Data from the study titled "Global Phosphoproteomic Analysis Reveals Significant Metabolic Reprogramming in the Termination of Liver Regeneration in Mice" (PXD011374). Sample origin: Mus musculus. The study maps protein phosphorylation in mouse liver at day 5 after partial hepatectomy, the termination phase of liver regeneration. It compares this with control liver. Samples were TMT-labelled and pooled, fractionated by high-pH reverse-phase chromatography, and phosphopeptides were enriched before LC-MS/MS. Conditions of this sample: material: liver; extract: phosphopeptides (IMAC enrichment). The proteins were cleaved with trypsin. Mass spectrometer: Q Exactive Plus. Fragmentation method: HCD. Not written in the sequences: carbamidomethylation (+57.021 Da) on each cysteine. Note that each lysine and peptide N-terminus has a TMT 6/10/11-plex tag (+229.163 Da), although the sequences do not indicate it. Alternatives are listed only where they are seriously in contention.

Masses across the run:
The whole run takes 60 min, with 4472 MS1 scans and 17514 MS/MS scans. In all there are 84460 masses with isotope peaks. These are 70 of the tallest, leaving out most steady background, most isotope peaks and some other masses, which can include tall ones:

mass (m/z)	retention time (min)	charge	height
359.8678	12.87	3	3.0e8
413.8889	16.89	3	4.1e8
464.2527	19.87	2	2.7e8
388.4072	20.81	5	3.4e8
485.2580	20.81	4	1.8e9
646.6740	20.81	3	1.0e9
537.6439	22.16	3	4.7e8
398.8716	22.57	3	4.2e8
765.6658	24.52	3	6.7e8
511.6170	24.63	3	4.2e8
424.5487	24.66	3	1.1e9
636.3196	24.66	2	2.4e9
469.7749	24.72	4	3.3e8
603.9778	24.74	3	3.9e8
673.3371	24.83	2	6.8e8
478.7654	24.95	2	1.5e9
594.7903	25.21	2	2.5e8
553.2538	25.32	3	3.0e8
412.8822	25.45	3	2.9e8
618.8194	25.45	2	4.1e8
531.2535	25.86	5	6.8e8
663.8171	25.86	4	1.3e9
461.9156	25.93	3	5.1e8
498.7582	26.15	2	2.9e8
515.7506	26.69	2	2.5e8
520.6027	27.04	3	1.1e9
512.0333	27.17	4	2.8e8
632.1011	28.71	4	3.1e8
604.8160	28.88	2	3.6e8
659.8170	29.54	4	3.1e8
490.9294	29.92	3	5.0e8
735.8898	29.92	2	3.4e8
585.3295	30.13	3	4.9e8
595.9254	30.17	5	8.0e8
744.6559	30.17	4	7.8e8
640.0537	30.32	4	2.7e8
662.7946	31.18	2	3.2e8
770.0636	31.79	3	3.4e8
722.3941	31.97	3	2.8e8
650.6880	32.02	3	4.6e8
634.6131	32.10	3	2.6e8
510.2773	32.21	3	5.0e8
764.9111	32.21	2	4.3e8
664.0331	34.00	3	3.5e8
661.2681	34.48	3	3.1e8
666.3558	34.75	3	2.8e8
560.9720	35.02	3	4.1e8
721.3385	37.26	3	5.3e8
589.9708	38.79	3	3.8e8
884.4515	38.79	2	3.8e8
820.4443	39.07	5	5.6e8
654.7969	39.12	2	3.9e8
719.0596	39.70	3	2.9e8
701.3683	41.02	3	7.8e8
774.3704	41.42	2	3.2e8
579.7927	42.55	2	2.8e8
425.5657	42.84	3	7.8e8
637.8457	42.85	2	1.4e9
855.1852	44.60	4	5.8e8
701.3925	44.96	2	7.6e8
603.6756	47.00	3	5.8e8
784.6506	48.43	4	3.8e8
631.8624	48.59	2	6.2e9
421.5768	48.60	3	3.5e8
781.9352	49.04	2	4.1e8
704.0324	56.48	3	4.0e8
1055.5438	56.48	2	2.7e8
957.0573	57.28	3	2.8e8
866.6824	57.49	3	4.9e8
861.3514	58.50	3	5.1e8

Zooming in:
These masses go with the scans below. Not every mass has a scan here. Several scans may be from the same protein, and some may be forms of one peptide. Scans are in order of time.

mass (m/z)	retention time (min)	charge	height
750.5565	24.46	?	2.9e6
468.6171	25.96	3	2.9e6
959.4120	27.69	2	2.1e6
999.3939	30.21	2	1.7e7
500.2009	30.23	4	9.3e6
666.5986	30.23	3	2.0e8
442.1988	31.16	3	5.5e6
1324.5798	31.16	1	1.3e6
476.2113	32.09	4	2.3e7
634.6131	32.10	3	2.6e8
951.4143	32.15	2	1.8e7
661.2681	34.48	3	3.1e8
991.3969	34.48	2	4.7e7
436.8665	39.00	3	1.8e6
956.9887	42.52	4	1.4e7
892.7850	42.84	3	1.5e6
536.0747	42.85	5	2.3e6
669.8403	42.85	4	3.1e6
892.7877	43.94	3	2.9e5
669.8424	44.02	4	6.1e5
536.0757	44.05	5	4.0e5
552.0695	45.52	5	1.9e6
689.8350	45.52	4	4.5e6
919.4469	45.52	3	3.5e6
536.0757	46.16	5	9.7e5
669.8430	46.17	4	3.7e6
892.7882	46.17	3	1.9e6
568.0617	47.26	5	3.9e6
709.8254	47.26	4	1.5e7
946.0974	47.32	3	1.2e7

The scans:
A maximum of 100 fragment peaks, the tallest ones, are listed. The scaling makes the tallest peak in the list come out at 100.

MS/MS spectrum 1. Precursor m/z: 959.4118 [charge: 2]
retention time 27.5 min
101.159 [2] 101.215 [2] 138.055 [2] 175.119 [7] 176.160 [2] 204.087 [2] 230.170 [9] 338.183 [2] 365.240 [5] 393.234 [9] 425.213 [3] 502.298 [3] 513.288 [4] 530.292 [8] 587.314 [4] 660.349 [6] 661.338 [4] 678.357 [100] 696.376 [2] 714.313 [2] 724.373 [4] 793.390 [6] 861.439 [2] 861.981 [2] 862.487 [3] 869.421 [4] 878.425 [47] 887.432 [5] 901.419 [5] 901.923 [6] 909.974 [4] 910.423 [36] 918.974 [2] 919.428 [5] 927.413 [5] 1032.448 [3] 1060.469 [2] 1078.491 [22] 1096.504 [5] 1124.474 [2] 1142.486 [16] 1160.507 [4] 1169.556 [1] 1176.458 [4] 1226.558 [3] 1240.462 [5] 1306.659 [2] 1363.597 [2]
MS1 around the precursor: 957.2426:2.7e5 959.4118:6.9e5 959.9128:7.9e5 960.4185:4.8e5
ID: YHGHS(ph)M(ox)SDPGVSYR (toss-up); or YHGHSM(ox)S(ph)DPGVSYR (toss-up)
These differ only in where the modification sits.
Fragment matches for the first candidate: y1+ (175.119); whole tag (230.170); y2+ (338.183); a1+ (365.240); b1+ (393.234); y3+ (425.213); a2+ (502.298); b2+ (530.292); b3+ (587.314); y6-H2O+ (660.349); y6+ (678.357); a4+ (696.376); y13-H3PO4++ (714.313); b4+ (724.373); y7+ (793.390); p-H3PO4++ (910.423); p-CH4SO++ (927.413); b8-H3PO4+ (1142.486); b8+ (1240.462)

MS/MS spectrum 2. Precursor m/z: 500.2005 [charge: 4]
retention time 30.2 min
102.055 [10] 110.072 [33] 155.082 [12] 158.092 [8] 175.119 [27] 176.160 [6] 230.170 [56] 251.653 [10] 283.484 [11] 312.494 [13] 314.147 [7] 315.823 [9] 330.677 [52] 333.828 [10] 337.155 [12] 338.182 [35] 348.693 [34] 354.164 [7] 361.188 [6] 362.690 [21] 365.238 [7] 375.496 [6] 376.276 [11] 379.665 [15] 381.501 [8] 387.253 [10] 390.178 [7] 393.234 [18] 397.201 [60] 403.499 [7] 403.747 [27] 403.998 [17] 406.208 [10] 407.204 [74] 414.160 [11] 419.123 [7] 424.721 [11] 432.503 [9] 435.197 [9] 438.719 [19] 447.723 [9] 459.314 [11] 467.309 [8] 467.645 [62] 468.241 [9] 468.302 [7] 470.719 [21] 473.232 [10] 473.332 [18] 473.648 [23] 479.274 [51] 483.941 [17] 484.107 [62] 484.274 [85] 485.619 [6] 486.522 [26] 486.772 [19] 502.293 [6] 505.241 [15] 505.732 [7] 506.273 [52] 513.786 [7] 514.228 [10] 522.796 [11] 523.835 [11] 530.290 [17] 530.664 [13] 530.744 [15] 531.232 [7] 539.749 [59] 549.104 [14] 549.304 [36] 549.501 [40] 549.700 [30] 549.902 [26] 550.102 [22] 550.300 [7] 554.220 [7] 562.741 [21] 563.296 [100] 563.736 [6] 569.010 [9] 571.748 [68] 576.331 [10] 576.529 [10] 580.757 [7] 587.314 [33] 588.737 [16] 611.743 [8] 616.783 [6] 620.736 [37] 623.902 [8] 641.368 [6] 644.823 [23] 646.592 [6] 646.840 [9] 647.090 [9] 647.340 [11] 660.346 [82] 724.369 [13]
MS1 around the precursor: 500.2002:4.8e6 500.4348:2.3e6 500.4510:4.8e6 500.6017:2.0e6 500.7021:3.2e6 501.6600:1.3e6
ID: YHGHS(ph)M(ox)SDPGVS(ph)YR (very likely)
Fragment matches: immonium H (110.072); y1-NH3+ (158.092); y1+ (175.119); whole tag (230.170); y6-H3PO4++ (330.677); y2+ (338.182); b4++ (362.690); a1+ (365.238); y6++ (379.665); b1+ (393.234); b5-H3PO4++ (397.201); y3-H3PO4+ (407.204); b8+++ (414.160); b6-H3PO4++ (470.719); a2+ (502.293); y4-H3PO4+ (506.273); b2+ (530.290); y5-H3PO4+ (563.296); b8-H3PO4++ (571.748); b3+ (587.314); b8++ (620.736); y6-H3PO4+ (660.346); b4+ (724.369)

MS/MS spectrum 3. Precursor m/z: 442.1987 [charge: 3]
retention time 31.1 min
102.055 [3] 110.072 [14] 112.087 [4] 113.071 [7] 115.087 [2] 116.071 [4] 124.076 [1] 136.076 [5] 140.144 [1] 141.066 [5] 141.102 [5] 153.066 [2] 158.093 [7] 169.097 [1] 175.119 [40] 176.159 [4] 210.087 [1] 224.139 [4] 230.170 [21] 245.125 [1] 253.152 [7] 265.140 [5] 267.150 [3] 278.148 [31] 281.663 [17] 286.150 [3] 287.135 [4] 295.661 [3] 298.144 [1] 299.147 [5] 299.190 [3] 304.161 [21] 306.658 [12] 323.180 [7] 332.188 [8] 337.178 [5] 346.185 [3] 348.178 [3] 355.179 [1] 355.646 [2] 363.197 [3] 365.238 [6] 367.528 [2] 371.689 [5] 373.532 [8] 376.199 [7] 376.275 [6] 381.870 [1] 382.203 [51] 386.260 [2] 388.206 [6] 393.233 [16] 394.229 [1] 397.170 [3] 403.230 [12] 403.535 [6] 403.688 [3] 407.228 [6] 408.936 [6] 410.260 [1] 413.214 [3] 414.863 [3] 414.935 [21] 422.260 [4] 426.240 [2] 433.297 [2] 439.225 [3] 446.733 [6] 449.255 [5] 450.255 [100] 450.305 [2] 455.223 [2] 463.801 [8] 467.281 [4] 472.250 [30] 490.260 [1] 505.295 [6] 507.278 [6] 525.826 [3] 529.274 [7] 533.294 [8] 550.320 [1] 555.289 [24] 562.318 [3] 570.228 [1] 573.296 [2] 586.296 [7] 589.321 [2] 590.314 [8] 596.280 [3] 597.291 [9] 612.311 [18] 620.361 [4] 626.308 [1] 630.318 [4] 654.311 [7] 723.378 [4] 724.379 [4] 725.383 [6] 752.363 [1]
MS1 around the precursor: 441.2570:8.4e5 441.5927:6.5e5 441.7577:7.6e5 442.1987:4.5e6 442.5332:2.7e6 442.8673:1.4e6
ID: YGM(ox)GTS(ph)VER (very likely)
Fragment matches: immonium E (102.055); immonium R-NH3 (112.087); immonium Y (136.076); y1-NH3+ (158.093); y1+ (175.119); whole tag (230.170); y2-H2O+ (286.150); y2-NH3+ (287.135); y2+ (304.161); y6-H2O++ (355.646); a1+ (365.238); b1+ (393.233); y3+ (403.230); a2+ (422.260); b2+ (450.255); y4-H3PO4+ (472.250); b3-CH4SO+ (533.294); y4+ (570.228); y5-H3PO4+ (573.296); b4-CH4SO+ (590.314); b3+ (597.291); y6-H3PO4+ (630.318); b4+ (654.311)

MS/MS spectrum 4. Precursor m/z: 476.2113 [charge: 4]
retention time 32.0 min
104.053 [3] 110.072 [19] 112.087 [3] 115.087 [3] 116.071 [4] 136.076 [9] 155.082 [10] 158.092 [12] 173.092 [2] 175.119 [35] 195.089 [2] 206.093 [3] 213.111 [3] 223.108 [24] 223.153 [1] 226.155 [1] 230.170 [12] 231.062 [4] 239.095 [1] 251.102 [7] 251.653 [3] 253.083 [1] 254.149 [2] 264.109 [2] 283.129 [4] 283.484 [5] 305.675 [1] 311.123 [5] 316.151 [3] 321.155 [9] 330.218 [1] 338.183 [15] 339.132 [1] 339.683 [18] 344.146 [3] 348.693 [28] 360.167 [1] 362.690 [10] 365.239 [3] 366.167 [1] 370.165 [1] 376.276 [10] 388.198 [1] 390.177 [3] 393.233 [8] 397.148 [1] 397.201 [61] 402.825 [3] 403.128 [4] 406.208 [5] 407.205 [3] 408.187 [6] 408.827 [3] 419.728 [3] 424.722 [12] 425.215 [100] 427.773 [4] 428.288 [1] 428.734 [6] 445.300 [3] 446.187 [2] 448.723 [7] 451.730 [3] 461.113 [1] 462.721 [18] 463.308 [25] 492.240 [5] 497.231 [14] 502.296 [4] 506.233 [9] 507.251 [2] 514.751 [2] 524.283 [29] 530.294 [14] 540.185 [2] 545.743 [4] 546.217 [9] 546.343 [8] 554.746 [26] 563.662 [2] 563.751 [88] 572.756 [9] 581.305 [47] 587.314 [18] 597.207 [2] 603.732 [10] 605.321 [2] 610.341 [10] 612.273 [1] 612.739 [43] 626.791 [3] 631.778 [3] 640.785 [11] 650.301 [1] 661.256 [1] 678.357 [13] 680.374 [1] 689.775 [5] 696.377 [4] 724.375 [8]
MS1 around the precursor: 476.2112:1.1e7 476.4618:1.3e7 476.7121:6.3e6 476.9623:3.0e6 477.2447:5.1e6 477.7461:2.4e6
Against scan 2, this peptide measures about 95.96 Da lighter. Shared peaks include scan 2's b1+, b2+, b3+, b4+, b4++, y1+ and y2+.
ID: YHGHSMS(ph)DPGVSYR (likely); or YHGHS(ph)MSDPGVSYR (long shot)
These differ only in where the modification sits.
Fragment matches for the first candidate: immonium M (104.053); immonium H (110.072); immonium R-NH3 (112.087); immonium Y (136.076); internal PG (155.082); y1-NH3+ (158.092); y1+ (175.119); internal HG (195.089); y3++ (213.111); internal SY-CO (223.108); whole tag (230.170); internal SY (251.102); internal PGV (254.149); y2-NH3+ (321.155); y2+ (338.183); y6++ (339.683); b4++ (362.690); a1+ (365.239); b1+ (393.233); b5++ (406.208); y3-H2O+ (407.205); y3-NH3+ (408.187); b8+++ (408.827); y3+ (425.215); b6-H2O++ (462.721); y9-H3PO4++ (497.231); a2+ (502.296); b7-H3PO4++ (506.233); y4-NH3+ (507.251); y4+ (524.283); b2+ (530.294); y9++ (546.217); b8-H3PO4++ (563.751); y5+ (581.305); b3+ (587.314); b8-H2O++ (603.732); b9-H3PO4++ (612.273); b8++ (612.739); b10-H3PO4++ (640.785); y6+ (678.357); b10++ (689.775); a4+ (696.377); b4+ (724.375)

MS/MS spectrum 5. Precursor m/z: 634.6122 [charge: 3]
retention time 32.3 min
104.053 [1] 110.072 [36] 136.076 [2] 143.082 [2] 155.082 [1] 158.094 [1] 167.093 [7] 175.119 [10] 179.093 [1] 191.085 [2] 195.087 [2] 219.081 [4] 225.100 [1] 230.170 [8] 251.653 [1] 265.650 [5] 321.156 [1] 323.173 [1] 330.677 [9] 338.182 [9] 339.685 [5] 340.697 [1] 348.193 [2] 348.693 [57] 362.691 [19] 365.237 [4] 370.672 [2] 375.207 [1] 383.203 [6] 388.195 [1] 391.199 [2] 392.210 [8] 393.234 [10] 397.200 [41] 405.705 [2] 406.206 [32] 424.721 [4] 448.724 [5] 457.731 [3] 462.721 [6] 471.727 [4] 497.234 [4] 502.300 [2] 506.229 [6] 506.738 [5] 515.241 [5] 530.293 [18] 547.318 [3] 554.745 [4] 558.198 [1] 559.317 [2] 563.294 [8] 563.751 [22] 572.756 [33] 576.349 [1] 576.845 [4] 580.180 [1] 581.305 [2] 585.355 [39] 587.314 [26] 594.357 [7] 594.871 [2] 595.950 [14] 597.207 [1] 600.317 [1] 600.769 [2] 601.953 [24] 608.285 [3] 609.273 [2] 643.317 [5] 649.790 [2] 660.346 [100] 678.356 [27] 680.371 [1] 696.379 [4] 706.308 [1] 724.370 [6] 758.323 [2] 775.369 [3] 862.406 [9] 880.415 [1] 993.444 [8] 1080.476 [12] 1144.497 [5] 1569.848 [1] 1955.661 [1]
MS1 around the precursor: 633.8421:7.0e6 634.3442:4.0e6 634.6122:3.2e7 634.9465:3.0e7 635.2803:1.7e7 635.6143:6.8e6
Against scan 2, the neutral mass is about 95.96 Da lighter. The peaks in common include scan 2's b1+, b2+, b3+, b4+, b4++, y1+ and y2+. Moved by the same mass, divided by the ion's charge: scan 2's b8++ to 572.756.
ID: YHGHSMSDPGVS(ph)YR (near certain)
Fragment matches: immonium M (104.053); immonium H (110.072); immonium Y (136.076); internal PG (155.082); y1-NH3+ (158.094); internal HG-CO (167.093); y1+ (175.119); internal SM-CO (191.085); internal HG (195.087); internal SM (219.081); internal HS (225.100); whole tag (230.170); b2++ (265.650); y2-NH3+ (321.156); y6-H3PO4++ (330.677); y2+ (338.182); b4++ (362.691); a1+ (365.237); y7-H3PO4++ (388.195); b1+ (393.234); b5-H2O++ (397.200); b5++ (406.206); b6-H2O++ (462.721); b6++ (471.727); a2+ (502.300); b7++ (515.241); b2+ (530.293); a3+ (559.317); y5-H3PO4+ (563.294); b8-H2O++ (563.751); b8++ (572.756); b3+ (587.314); p-H3PO4+++ (601.953); y11-H3PO4++ (609.273); b10++ (649.790); y6-H3PO4+ (660.346); a4+ (696.379); y13-H3PO4++ (706.308); b4+ (724.370); y6+ (758.323); y7-H3PO4+ (775.369); y8-H3PO4+ (862.406); y9-H3PO4+ (993.444); y10-H3PO4+ (1080.476); b8+ (1144.497)

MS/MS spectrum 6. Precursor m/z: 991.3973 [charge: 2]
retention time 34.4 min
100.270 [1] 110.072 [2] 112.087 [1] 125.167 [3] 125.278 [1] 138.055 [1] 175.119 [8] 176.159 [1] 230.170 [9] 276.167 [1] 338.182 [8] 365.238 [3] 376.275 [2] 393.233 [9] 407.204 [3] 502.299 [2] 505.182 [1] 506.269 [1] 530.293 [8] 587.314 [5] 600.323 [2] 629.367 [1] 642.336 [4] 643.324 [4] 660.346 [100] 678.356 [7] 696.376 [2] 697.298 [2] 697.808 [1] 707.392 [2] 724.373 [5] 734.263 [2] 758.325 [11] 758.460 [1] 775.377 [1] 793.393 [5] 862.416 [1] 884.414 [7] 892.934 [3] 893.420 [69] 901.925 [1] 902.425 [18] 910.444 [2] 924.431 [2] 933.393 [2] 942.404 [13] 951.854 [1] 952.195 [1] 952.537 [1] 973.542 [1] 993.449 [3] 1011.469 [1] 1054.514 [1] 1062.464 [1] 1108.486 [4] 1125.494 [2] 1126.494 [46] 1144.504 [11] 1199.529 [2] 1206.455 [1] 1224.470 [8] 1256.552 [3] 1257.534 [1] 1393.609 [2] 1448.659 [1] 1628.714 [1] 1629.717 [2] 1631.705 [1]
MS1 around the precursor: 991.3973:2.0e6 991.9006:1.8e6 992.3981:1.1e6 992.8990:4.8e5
Relative to scan 5, the neutral mass is about 79.97 Da heavier. The peaks in common include scan 5's b1+, b2+, b3+, b4+, y1+, y2+ and y6+. Shifted by that mass: scan 5's b8+ to 1224.470.
ID: YHGHS(ph)MSDPGVS(ph)YR (near certain)
Fragment matches: immonium H (110.072); immonium R-NH3 (112.087); y1+ (175.119); whole tag (230.170); y2+ (338.182); a1+ (365.238); b1+ (393.233); y3-H3PO4+ (407.204); a2+ (502.299); y3+ (505.182); y4-H3PO4+ (506.269); b2+ (530.293); b3+ (587.314); y6-H3PO4+ (660.346); a4+ (696.376); b4+ (724.373); y6+ (758.325); y7-H3PO4+ (775.377); b5-H3PO4+ (793.393); b6-H3PO4+ (924.431); p-H3PO4++ (942.404); y9-H3PO4+ (993.449); b7-H3PO4+ (1011.469); b8-H3PO4+ (1126.494); b8-H2O+ (1206.455); b8+ (1224.470)

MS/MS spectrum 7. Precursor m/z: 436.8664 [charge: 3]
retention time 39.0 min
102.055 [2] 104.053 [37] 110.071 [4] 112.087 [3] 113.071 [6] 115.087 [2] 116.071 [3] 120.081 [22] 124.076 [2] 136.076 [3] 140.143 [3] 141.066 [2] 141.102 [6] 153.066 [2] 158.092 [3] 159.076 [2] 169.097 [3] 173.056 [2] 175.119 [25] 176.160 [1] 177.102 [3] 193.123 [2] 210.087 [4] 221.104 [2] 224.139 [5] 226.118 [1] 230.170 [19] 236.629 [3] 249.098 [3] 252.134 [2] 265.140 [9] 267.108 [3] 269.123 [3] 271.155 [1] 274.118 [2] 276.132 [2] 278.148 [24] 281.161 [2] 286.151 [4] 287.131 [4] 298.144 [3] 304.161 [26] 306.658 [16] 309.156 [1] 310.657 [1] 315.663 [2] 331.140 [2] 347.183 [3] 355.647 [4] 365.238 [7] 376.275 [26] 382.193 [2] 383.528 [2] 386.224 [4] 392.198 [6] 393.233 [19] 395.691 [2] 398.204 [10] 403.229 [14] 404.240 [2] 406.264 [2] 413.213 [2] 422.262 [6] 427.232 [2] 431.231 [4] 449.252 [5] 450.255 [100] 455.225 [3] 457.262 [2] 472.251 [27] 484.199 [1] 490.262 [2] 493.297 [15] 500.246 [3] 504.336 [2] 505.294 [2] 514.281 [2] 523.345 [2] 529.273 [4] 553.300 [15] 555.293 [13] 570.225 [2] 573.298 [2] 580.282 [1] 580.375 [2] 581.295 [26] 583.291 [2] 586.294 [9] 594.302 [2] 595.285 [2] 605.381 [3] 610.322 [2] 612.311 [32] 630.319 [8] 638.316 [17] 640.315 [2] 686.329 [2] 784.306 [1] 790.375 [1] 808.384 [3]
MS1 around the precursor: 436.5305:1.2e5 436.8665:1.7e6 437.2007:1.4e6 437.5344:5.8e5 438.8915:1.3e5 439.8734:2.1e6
Against scan 3, the neutral mass is about 16.00 Da lighter. Shared peaks include scan 3's b1+, b2+, y1+, y2+, y3+ and y4+. Moved by the same mass: scan 3's b3+ to 581.295, b4+ to 638.316.
ID: YGMGTS(ph)VER (very likely)
Fragment matches: immonium E (102.055); immonium M (104.053); immonium R-NH3 (112.087); immonium Y (136.076); internal GT-H2O (141.066); y1-NH3+ (158.092); internal GT (159.076); y1+ (175.119); whole tag (230.170); y4-H3PO4++ (236.629); y2-H2O+ (286.151); y2-NH3+ (287.131); y2+ (304.161); y6-H3PO4++ (315.663); y6-H2O++ (355.647); a1+ (365.238); b1+ (393.233); y3+ (403.229); a2+ (422.262); b2+ (450.255); y4-H3PO4+ (472.251); a3+ (553.300); y4+ (570.225); y5-H3PO4+ (573.298); b3+ (581.295); a4+ (610.322); y6-H3PO4+ (630.319); b4+ (638.316); b6-H3PO4+ (808.384)

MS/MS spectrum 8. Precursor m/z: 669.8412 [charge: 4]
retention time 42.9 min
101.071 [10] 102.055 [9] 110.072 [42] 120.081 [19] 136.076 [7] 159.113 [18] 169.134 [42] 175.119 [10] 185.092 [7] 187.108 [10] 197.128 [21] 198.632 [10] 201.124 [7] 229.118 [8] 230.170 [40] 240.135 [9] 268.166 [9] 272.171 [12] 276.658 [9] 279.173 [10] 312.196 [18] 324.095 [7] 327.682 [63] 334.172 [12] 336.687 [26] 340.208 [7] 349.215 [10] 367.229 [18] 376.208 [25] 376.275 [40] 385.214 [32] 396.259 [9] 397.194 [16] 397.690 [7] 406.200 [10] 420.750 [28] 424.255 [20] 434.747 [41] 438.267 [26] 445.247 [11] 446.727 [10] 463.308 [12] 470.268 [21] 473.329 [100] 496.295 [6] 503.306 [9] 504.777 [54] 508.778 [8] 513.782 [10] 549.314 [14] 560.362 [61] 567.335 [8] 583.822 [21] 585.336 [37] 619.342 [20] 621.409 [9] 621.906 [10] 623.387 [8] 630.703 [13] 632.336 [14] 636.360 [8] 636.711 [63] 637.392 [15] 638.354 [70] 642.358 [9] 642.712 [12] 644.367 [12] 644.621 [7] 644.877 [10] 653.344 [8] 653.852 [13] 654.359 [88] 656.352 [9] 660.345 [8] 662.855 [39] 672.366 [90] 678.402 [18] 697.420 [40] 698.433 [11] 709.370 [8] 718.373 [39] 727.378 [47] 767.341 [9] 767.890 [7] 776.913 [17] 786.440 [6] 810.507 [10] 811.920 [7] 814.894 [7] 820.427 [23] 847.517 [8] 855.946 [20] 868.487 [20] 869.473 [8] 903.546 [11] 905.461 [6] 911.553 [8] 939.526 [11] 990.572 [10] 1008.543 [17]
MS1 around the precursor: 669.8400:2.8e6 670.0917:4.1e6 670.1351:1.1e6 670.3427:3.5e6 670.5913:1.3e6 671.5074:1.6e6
ID: HAFSPVASVESAS(ph)GETLHSPK (very likely)
Fragment matches: immonium E (102.055); immonium H (110.072); immonium F (120.081); internal SV-CO (159.113); internal PV-CO (169.134); internal SP (185.092); internal SV (187.108); internal PV (197.128); internal VE-CO (201.124); internal VE (229.118); whole tag (230.170); internal PVA (268.166); y3-NH3++ (272.171); b4-H2O++ (327.682); b4++ (336.687); y4-H2O++ (340.208); y4++ (349.215); b1+ (367.229); b5-H2O++ (376.208); y1+ (376.275); b5++ (385.214); b6++ (434.747); b2+ (438.267); b7++ (470.268); y2+ (473.329); b8-H2O++ (504.777); b8++ (513.782); y8++ (549.314); y3+ (560.362); y9-H3PO4++ (583.822); b3+ (585.336); y10-H3PO4++ (619.342); b4-H2O+ (654.359); y11-H3PO4++ (662.855); b4+ (672.366); y4+ (697.420); y12-H3PO4++ (727.378); y13-H3PO4++ (776.913); y5+ (810.507); y14-H3PO4++ (820.427); y15-H3PO4++ (855.946); b6+ (868.487); y6+ (911.553); b7+ (939.526); b8-H2O+ (1008.543)

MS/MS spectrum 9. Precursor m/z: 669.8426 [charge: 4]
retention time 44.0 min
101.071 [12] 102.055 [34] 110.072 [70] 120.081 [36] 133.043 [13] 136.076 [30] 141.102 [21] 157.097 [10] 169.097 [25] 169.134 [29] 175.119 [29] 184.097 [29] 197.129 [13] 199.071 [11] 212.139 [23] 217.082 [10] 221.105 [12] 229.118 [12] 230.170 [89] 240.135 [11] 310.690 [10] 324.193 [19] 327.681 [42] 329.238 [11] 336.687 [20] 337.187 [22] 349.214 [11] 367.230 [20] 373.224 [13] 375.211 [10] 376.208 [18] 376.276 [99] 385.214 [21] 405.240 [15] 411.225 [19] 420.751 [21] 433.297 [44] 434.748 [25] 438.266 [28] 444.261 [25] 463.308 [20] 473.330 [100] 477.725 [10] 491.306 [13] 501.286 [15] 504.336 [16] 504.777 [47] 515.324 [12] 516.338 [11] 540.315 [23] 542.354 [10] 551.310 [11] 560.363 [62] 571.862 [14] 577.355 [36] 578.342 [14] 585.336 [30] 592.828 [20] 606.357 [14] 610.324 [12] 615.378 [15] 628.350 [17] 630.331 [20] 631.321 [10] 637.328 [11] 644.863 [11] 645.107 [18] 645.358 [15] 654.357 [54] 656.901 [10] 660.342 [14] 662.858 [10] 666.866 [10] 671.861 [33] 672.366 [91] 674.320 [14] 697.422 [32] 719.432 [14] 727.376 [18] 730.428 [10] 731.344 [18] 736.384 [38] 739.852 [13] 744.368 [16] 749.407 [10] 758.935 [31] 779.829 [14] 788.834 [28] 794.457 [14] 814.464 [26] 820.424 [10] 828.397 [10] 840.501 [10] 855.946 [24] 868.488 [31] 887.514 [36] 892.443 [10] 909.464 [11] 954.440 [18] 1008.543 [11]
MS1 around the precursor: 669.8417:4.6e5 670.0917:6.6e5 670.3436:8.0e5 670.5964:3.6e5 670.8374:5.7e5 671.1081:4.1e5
The same precursor as scan 8. A modification may sit on another residue here, which would move the fragments between the two sites. The peaks in common include that scan's b5++, b6+, b6++, y1+, y2+, y3+, y4+ and y4++.
ID: HAFSPVAS(ph)VESASGETLHSPK (near certain)
Fragment matches: immonium E (102.055); immonium H (110.072); immonium F (120.081); internal PV-CO (169.134); internal PV (197.129); internal ES-H2O (199.071); internal ES (217.082); internal VE (229.118); whole tag (230.170); b4-H2O++ (327.681); b4++ (336.687); y4++ (349.214); b1+ (367.230); b5-H2O++ (376.208); y1+ (376.276); b5++ (385.214); b6++ (434.748); b2+ (438.266); y2+ (473.330); b8-H3PO4++ (504.777); y3-H2O+ (542.354); y3+ (560.363); b3+ (585.336); y9++ (592.828); y10++ (628.350); b4-H2O+ (654.357); y11-H2O++ (662.858); y11++ (671.861); b4+ (672.366); y4+ (697.422); y12-H2O++ (727.376); y12++ (736.384); y14-H3PO4++ (820.424); y15-H3PO4++ (855.946); b6+ (868.488); b8-H3PO4+ (1008.543)

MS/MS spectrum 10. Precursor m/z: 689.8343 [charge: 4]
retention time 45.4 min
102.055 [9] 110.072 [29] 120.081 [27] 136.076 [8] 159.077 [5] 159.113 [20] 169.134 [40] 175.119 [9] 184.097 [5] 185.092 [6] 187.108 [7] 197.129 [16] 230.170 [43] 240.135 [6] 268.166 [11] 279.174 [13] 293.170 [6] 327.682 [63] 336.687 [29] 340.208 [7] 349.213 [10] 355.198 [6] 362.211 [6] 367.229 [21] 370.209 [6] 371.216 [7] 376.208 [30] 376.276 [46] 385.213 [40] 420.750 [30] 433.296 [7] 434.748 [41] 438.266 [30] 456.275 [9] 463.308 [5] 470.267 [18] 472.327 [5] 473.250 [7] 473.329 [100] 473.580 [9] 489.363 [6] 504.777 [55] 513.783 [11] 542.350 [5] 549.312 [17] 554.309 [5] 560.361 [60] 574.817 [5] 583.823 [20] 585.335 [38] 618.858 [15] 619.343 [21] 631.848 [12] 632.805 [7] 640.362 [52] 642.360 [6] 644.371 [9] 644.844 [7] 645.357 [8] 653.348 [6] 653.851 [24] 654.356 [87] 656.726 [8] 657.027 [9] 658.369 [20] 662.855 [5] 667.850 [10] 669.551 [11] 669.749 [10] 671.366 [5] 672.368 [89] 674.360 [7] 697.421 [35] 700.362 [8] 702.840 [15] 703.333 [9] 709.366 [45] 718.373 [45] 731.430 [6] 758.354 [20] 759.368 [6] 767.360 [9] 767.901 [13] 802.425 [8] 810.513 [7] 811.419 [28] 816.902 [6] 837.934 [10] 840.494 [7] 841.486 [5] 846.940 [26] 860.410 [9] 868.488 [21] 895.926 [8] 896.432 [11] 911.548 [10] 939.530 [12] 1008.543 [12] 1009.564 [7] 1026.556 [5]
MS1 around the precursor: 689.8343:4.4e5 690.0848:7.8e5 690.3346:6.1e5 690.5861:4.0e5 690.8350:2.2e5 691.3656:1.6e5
Against scan 9, this peptide measures about 79.97 Da heavier. Shared peaks include scan 9's b5++, b6+, b6++, y1+, y2+, y3+, y4+ and y4++. Shifted by that mass, divided by the ion's charge: scan 9's y9++ to 632.805.
ID: HAFSPVASVES(ph)AS(ph)GETLHSPK (very likely); or HAFSPVAS(ph)VESAS(ph)GETLHSPK (long shot)
These differ only in where the modification sits.
Fragment matches for the first candidate: immonium E (102.055); immonium H (110.072); immonium F (120.081); internal AS (159.077); internal SV-CO (159.113); internal PV-CO (169.134); internal SP (185.092); internal SV (187.108); internal PV (197.129); whole tag (230.170); internal PVA (268.166); b3++ (293.170); b4-H2O++ (327.682); b4++ (336.687); y4-H2O++ (340.208); y4++ (349.213); internal SPVA (355.198); b1+ (367.229); b5-H2O++ (376.208); y1+ (376.276); b5++ (385.213); b6++ (434.748); b2+ (438.266); y6++ (456.275); b7++ (470.267); y2+ (473.329); b8-H2O++ (504.777); b8++ (513.783); y3-H2O+ (542.350); y8++ (549.312); b9-H2O++ (554.309); y3+ (560.361); y9-H3PO4++ (583.823); b3+ (585.335); y10-H3PO4++ (619.343); y9++ (632.805); a4+ (644.371); b4-H2O+ (654.356); b4+ (672.368); y4+ (697.421); y11-H3PO4++ (702.840); y12-H3PO4++ (767.360); y13-H3PO4++ (816.902); a6+ (840.494); y14-H3PO4++ (860.410); b6+ (868.488); y15-H3PO4++ (895.926); y15-H3PO4++ M+1 (896.432); y6+ (911.548); b7+ (939.530); b8-H2O+ (1008.543); b8+ (1026.556)

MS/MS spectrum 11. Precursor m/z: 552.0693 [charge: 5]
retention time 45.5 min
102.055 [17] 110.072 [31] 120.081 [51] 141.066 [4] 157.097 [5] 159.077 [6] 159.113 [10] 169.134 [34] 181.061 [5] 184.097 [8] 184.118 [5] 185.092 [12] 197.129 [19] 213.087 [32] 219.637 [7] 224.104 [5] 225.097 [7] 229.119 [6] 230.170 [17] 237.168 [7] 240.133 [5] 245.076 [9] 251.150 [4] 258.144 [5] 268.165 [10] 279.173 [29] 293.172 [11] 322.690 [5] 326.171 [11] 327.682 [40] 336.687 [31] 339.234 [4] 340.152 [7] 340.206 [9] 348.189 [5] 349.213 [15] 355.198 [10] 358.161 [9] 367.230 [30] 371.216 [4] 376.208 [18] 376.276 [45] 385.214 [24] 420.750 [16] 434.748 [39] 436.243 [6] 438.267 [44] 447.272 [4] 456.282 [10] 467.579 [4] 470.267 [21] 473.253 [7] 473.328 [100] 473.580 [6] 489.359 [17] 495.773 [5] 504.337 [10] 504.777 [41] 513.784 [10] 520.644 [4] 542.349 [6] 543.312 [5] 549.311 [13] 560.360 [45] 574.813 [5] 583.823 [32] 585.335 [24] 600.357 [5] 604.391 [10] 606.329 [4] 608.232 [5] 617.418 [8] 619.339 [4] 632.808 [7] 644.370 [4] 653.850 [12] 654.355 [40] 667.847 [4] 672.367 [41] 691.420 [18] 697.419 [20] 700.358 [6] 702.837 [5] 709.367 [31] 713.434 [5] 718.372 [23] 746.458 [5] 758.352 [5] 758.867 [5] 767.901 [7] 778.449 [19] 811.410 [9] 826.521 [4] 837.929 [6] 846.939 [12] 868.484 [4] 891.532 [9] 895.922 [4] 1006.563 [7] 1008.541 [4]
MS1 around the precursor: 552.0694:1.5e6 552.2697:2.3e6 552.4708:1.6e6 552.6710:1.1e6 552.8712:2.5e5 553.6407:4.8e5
ID: HAFSPVASVES(ph)AS(ph)GETLHSPK (toss-up); or HAFSPVAS(ph)VESAS(ph)GETLHSPK (toss-up)
These differ only in where the modification sits.
Fragment matches for the first candidate: immonium E (102.055); immonium H (110.072); immonium F (120.081); internal AS-H2O (141.066); internal SP-CO (157.097); internal AS (159.077); internal PV-CO (169.134); b1++ (184.118); internal SP (185.092); internal PV (197.129); b2++ (219.637); internal HS (225.097); internal VE (229.119); whole tag (230.170); y2++ (237.168); internal VAS-H2O (240.133); internal LH (251.150); internal VAS (258.144); internal PVA (268.165); b3++ (293.172); b4-H2O++ (327.682); b4++ (336.687); a1+ (339.234); y4-H2O++ (340.206); y4++ (349.213); internal SPVA (355.198); b1+ (367.230); b5-H2O++ (376.208); y1+ (376.276); b5++ (385.214); b6++ (434.748); b2+ (438.267); y6-H2O++ (447.272); y6++ (456.282); b7++ (470.267); y2+ (473.328); b8-H2O++ (504.777); b8++ (513.784); y3-H2O+ (542.349); y8++ (549.311); y3+ (560.360); y9-H3PO4++ (583.823); b3+ (585.335); y10-H3PO4++ (619.339); y9++ (632.808); a4+ (644.370); b4-H2O+ (654.355); b4+ (672.367); y4+ (697.419); y11-H3PO4++ (702.837); b6+ (868.484); y15-H3PO4++ (895.922); b8-H2O+ (1008.541)

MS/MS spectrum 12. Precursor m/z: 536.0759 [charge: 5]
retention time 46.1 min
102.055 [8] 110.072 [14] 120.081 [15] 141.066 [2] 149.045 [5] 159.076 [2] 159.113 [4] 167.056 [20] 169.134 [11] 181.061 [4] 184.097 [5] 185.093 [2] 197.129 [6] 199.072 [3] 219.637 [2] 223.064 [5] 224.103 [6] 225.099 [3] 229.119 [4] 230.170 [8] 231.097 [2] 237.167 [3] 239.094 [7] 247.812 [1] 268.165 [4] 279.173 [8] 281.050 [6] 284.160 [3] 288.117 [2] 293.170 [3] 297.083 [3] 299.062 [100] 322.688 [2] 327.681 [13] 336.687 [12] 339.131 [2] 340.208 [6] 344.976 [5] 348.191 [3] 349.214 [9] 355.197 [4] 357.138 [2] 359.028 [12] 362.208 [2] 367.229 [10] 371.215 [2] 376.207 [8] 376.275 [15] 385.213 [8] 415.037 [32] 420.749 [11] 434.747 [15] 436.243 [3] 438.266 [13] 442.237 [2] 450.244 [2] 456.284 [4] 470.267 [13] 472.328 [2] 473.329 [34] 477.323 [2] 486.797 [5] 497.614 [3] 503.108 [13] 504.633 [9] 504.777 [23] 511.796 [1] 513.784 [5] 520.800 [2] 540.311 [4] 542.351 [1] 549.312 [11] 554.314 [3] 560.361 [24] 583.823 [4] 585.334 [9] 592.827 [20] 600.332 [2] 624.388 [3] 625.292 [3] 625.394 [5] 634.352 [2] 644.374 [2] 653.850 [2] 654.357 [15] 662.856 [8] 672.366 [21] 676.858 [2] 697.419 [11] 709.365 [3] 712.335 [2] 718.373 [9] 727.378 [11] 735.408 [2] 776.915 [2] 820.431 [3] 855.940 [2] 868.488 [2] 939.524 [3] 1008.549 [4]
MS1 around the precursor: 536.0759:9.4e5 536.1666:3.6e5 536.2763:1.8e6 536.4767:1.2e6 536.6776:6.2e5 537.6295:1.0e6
Same neutral mass as scan 9, at another charge, but 2 min later. A modification may sit on another residue here, which would move the fragments between the two sites. Shared peaks include scan 9's b5++, b6+, b6++, y1+, y2+, y3+, y4+ and y4++.
ID: HAFSPVASVESAS(ph)GETLHSPK (toss-up); or HAFSPVASVES(ph)ASGETLHSPK (long shot); or HAFSPVASVESASGET(ph)LHSPK (long shot)
These differ only in where the modification sits.
Fragment matches for the first candidate: immonium E (102.055); immonium H (110.072); immonium F (120.081); internal AS-H2O (141.066); internal AS (159.076); internal PV-CO (169.134); internal SP (185.093); internal PV (197.129); b2++ (219.637); internal HS (225.099); internal VE (229.119); whole tag (230.170); internal ET (231.097); y2++ (237.167); internal PVA (268.165); internal SPV (284.160); internal ESA (288.117); b3++ (293.170); b4-H2O++ (327.681); b4++ (336.687); y4-H2O++ (340.208); y4++ (349.214); internal SPVA (355.197); b1+ (367.229); b5-H2O++ (376.207); y1+ (376.275); b5++ (385.213); b6++ (434.747); b2+ (438.266); y6++ (456.284); b7++ (470.267); y2+ (473.329); b8-H2O++ (504.777); y7-H2O++ (511.796); b8++ (513.784); y7++ (520.800); y8-H2O++ (540.311); y3-H2O+ (542.351); y8++ (549.312); b9-H2O++ (554.314); y3+ (560.361); y9-H3PO4++ (583.823); b3+ (585.334); a4+ (644.374); b4-H2O+ (654.357); y11-H3PO4++ (662.856); b4+ (672.366); y4+ (697.419); y12-H3PO4++ (727.378); y13-H3PO4++ (776.915); y14-H3PO4++ (820.431); y15-H3PO4++ (855.940); b6+ (868.488); b7+ (939.524); b8-H2O+ (1008.549)

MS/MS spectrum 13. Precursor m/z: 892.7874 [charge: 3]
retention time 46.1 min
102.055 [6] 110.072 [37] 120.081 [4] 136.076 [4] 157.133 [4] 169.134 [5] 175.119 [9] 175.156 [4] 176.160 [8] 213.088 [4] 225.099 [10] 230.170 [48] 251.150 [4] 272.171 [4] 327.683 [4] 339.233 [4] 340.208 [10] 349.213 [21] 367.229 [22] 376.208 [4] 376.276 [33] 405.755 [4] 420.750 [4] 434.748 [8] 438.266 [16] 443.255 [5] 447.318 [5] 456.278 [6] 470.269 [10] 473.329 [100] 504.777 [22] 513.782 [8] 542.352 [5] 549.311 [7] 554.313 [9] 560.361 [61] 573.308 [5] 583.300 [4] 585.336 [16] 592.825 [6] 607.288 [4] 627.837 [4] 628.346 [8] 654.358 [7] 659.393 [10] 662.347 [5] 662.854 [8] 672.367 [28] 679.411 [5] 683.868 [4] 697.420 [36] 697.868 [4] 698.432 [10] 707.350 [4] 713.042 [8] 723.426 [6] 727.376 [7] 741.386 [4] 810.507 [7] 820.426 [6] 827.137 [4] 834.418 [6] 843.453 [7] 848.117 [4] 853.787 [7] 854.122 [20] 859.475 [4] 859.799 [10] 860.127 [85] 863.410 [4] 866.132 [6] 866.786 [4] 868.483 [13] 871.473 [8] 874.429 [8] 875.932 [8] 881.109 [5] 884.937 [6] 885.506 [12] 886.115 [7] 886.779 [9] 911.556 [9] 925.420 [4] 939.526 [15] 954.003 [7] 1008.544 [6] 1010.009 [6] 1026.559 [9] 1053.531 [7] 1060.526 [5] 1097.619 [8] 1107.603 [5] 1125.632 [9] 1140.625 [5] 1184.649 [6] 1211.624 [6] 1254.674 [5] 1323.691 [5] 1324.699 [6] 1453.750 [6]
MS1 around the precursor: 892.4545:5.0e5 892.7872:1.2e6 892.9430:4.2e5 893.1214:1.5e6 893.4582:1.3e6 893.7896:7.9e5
Same neutral mass as scan 9, at another charge, but 2 min later. A modification may sit on another residue here, which would move the fragments between the two sites. The peaks in common include that scan's b6++, y1+, y2+, y3+, y4+, y4++, y9++ and y10++.
ID: HAFSPVASVES(ph)ASGETLHSPK (near certain)
Fragment matches: immonium E (102.055); immonium H (110.072); immonium F (120.081); internal HS (225.099); whole tag (230.170); internal LH (251.150); y3-NH3++ (272.171); b4-H2O++ (327.683); a1+ (339.233); y4-H2O++ (340.208); y4++ (349.213); b1+ (367.229); b5-H2O++ (376.208); y1+ (376.276); y5++ (405.755); b6++ (434.748); b2+ (438.266); y6++ (456.278); b7++ (470.269); y2+ (473.329); b8-H2O++ (504.777); b8++ (513.782); y3-H2O+ (542.352); y8++ (549.311); b9-H2O++ (554.313); y3+ (560.361); b3+ (585.336); y9++ (592.825); b10++ (627.837); y10++ (628.346); b4-H2O+ (654.358); b11-H3PO4++ (662.347); y11-H3PO4++ (662.854); b4+ (672.367); y4-H2O+ (679.411); y4+ (697.420); b12-H3PO4++ (697.868); y12-H3PO4++ (727.376); b13-H3PO4++ (741.386); y5+ (810.507); y14-H3PO4++ (820.426); b15-H3PO4++ (834.418); p-H3PO4+++ (860.127); b6+ (868.483); b16-H3PO4++ (884.937); p-H2O+++ (886.779); y6+ (911.556); b7+ (939.526); y17-H3PO4++ (954.003); b8-H2O+ (1008.544); b18-H3PO4++ (1010.009); b8+ (1026.559); b19-H3PO4++ (1053.531); y8+ (1097.619); b9+ (1125.632); y9+ (1184.649); b10+ (1254.674); b11-H3PO4+ (1323.691); y11-H3PO4+ (1324.699); y12-H3PO4+ (1453.750)

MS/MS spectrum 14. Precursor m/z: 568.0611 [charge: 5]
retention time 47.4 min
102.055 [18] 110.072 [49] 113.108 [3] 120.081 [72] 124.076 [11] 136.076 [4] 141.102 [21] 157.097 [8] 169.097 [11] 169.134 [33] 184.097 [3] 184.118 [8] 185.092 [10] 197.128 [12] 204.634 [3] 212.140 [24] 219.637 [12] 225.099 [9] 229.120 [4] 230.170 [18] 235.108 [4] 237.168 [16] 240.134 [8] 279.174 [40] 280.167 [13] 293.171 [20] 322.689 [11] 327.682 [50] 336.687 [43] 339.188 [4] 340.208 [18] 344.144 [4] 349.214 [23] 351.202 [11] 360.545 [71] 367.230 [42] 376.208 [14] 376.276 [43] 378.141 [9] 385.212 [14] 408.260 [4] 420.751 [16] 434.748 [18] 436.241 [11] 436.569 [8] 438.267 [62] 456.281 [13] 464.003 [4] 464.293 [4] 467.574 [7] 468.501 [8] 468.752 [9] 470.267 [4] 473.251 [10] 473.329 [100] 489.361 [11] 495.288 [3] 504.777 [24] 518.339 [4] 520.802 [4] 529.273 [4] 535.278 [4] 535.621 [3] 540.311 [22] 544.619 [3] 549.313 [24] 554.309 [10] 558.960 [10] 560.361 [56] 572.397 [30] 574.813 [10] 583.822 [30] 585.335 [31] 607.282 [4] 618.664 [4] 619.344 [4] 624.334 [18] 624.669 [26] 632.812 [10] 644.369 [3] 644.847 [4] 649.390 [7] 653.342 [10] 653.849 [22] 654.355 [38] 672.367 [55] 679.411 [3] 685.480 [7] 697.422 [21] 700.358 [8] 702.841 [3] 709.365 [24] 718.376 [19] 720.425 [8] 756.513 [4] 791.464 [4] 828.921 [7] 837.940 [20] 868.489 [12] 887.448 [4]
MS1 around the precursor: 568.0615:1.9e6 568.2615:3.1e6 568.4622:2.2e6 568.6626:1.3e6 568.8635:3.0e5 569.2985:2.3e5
Against scan 10, the neutral mass is about 79.96 Da heavier. Shared peaks include scan 10's y1+, y2+, y3+, y4+, y4++, y6++, y8++ and y9++.
ID: HAFSPVAS(ph)VES(ph)AS(ph)GETLHSPK (near certain)
Fragment matches: immonium E (102.055); immonium H (110.072); immonium F (120.081); internal SP-CO (157.097); internal PV-CO (169.134); b1++ (184.118); internal SP (185.092); internal PV (197.128); b2++ (219.637); internal HS (225.099); internal VE (229.120); whole tag (230.170); internal FS (235.108); y2++ (237.168); b3++ (293.171); b4-H2O++ (327.682); b4++ (336.687); y4-H2O++ (340.208); y4++ (349.214); b1+ (367.230); b5-H2O++ (376.208); y1+ (376.276); b5++ (385.212); b6++ (434.748); b2+ (438.267); y6++ (456.281); b7++ (470.267); y2+ (473.329); b8-H3PO4++ (504.777); y7++ (520.802); y8-H2O++ (540.311); y8++ (549.313); b9-H3PO4++ (554.309); y3+ (560.361); y9-H3PO4++ (583.822); b3+ (585.335); y10-H3PO4++ (619.344); y9++ (632.812); a4+ (644.369); b4-H2O+ (654.355); b4+ (672.367); y4-H2O+ (679.411); y4+ (697.422); y11-H3PO4++ (702.841); b6+ (868.489)

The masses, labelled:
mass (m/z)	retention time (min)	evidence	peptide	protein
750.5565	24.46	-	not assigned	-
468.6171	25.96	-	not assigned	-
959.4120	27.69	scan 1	YHGHS(ph)M(ox)SDPGVSYR (site uncertain)	Pdha1
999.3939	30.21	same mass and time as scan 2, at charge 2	YHGHS(ph)M(ox)SDPGVS(ph)YR	Pdha1
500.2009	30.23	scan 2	YHGHS(ph)M(ox)SDPGVS(ph)YR	Pdha1
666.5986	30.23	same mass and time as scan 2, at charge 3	YHGHS(ph)M(ox)SDPGVS(ph)YR	Pdha1
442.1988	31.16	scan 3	YGM(ox)GTS(ph)VER	Pdha1
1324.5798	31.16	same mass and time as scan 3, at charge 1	YGM(ox)GTS(ph)VER	Pdha1
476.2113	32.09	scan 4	YHGHSMS(ph)DPGVSYR (site uncertain)	Pdha1
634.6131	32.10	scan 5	YHGHSMSDPGVS(ph)YR	Pdha1
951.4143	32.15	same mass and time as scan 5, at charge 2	YHGHSMSDPGVS(ph)YR	Pdha1
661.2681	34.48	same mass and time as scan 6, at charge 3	YHGHS(ph)MSDPGVS(ph)YR	Pdha1
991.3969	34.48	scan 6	YHGHS(ph)MSDPGVS(ph)YR	Pdha1
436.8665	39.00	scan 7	YGMGTS(ph)VER	Pdha1
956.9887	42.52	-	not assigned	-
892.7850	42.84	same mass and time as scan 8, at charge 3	HAFSPVASVESAS(ph)GETLHSPK	Ahsg
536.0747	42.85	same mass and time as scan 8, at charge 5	HAFSPVASVESAS(ph)GETLHSPK	Ahsg
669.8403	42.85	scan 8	HAFSPVASVESAS(ph)GETLHSPK	Ahsg
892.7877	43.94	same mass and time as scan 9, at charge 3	HAFSPVAS(ph)VESASGETLHSPK	Ahsg
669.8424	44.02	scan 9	HAFSPVAS(ph)VESASGETLHSPK	Ahsg
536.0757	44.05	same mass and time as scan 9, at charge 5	HAFSPVAS(ph)VESASGETLHSPK	Ahsg
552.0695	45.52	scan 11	HAFSPVASVES(ph)AS(ph)GETLHSPK (site uncertain)	Ahsg
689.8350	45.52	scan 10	HAFSPVASVES(ph)AS(ph)GETLHSPK (site uncertain)	Ahsg
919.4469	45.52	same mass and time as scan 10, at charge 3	HAFSPVASVES(ph)AS(ph)GETLHSPK (site uncertain)	Ahsg
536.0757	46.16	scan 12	HAFSPVASVESAS(ph)GETLHSPK (site uncertain)	Ahsg
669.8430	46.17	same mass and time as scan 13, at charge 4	HAFSPVASVES(ph)ASGETLHSPK	Ahsg
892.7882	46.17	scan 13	HAFSPVASVES(ph)ASGETLHSPK	Ahsg
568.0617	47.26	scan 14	HAFSPVAS(ph)VES(ph)AS(ph)GETLHSPK	Ahsg
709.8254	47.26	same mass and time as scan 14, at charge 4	HAFSPVAS(ph)VES(ph)AS(ph)GETLHSPK	Ahsg
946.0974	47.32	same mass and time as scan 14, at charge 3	HAFSPVAS(ph)VES(ph)AS(ph)GETLHSPK	Ahsg

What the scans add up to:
- Scans 1, 2, 3, 4, 5, 6 and 7: 2 peptides of Pyruvate dehydrogenase E1 component subunit alpha, somatic form, mitochondrial (Pdha1, P35486). These scans cover residues 227-235 and 289-302 of its 390 residues.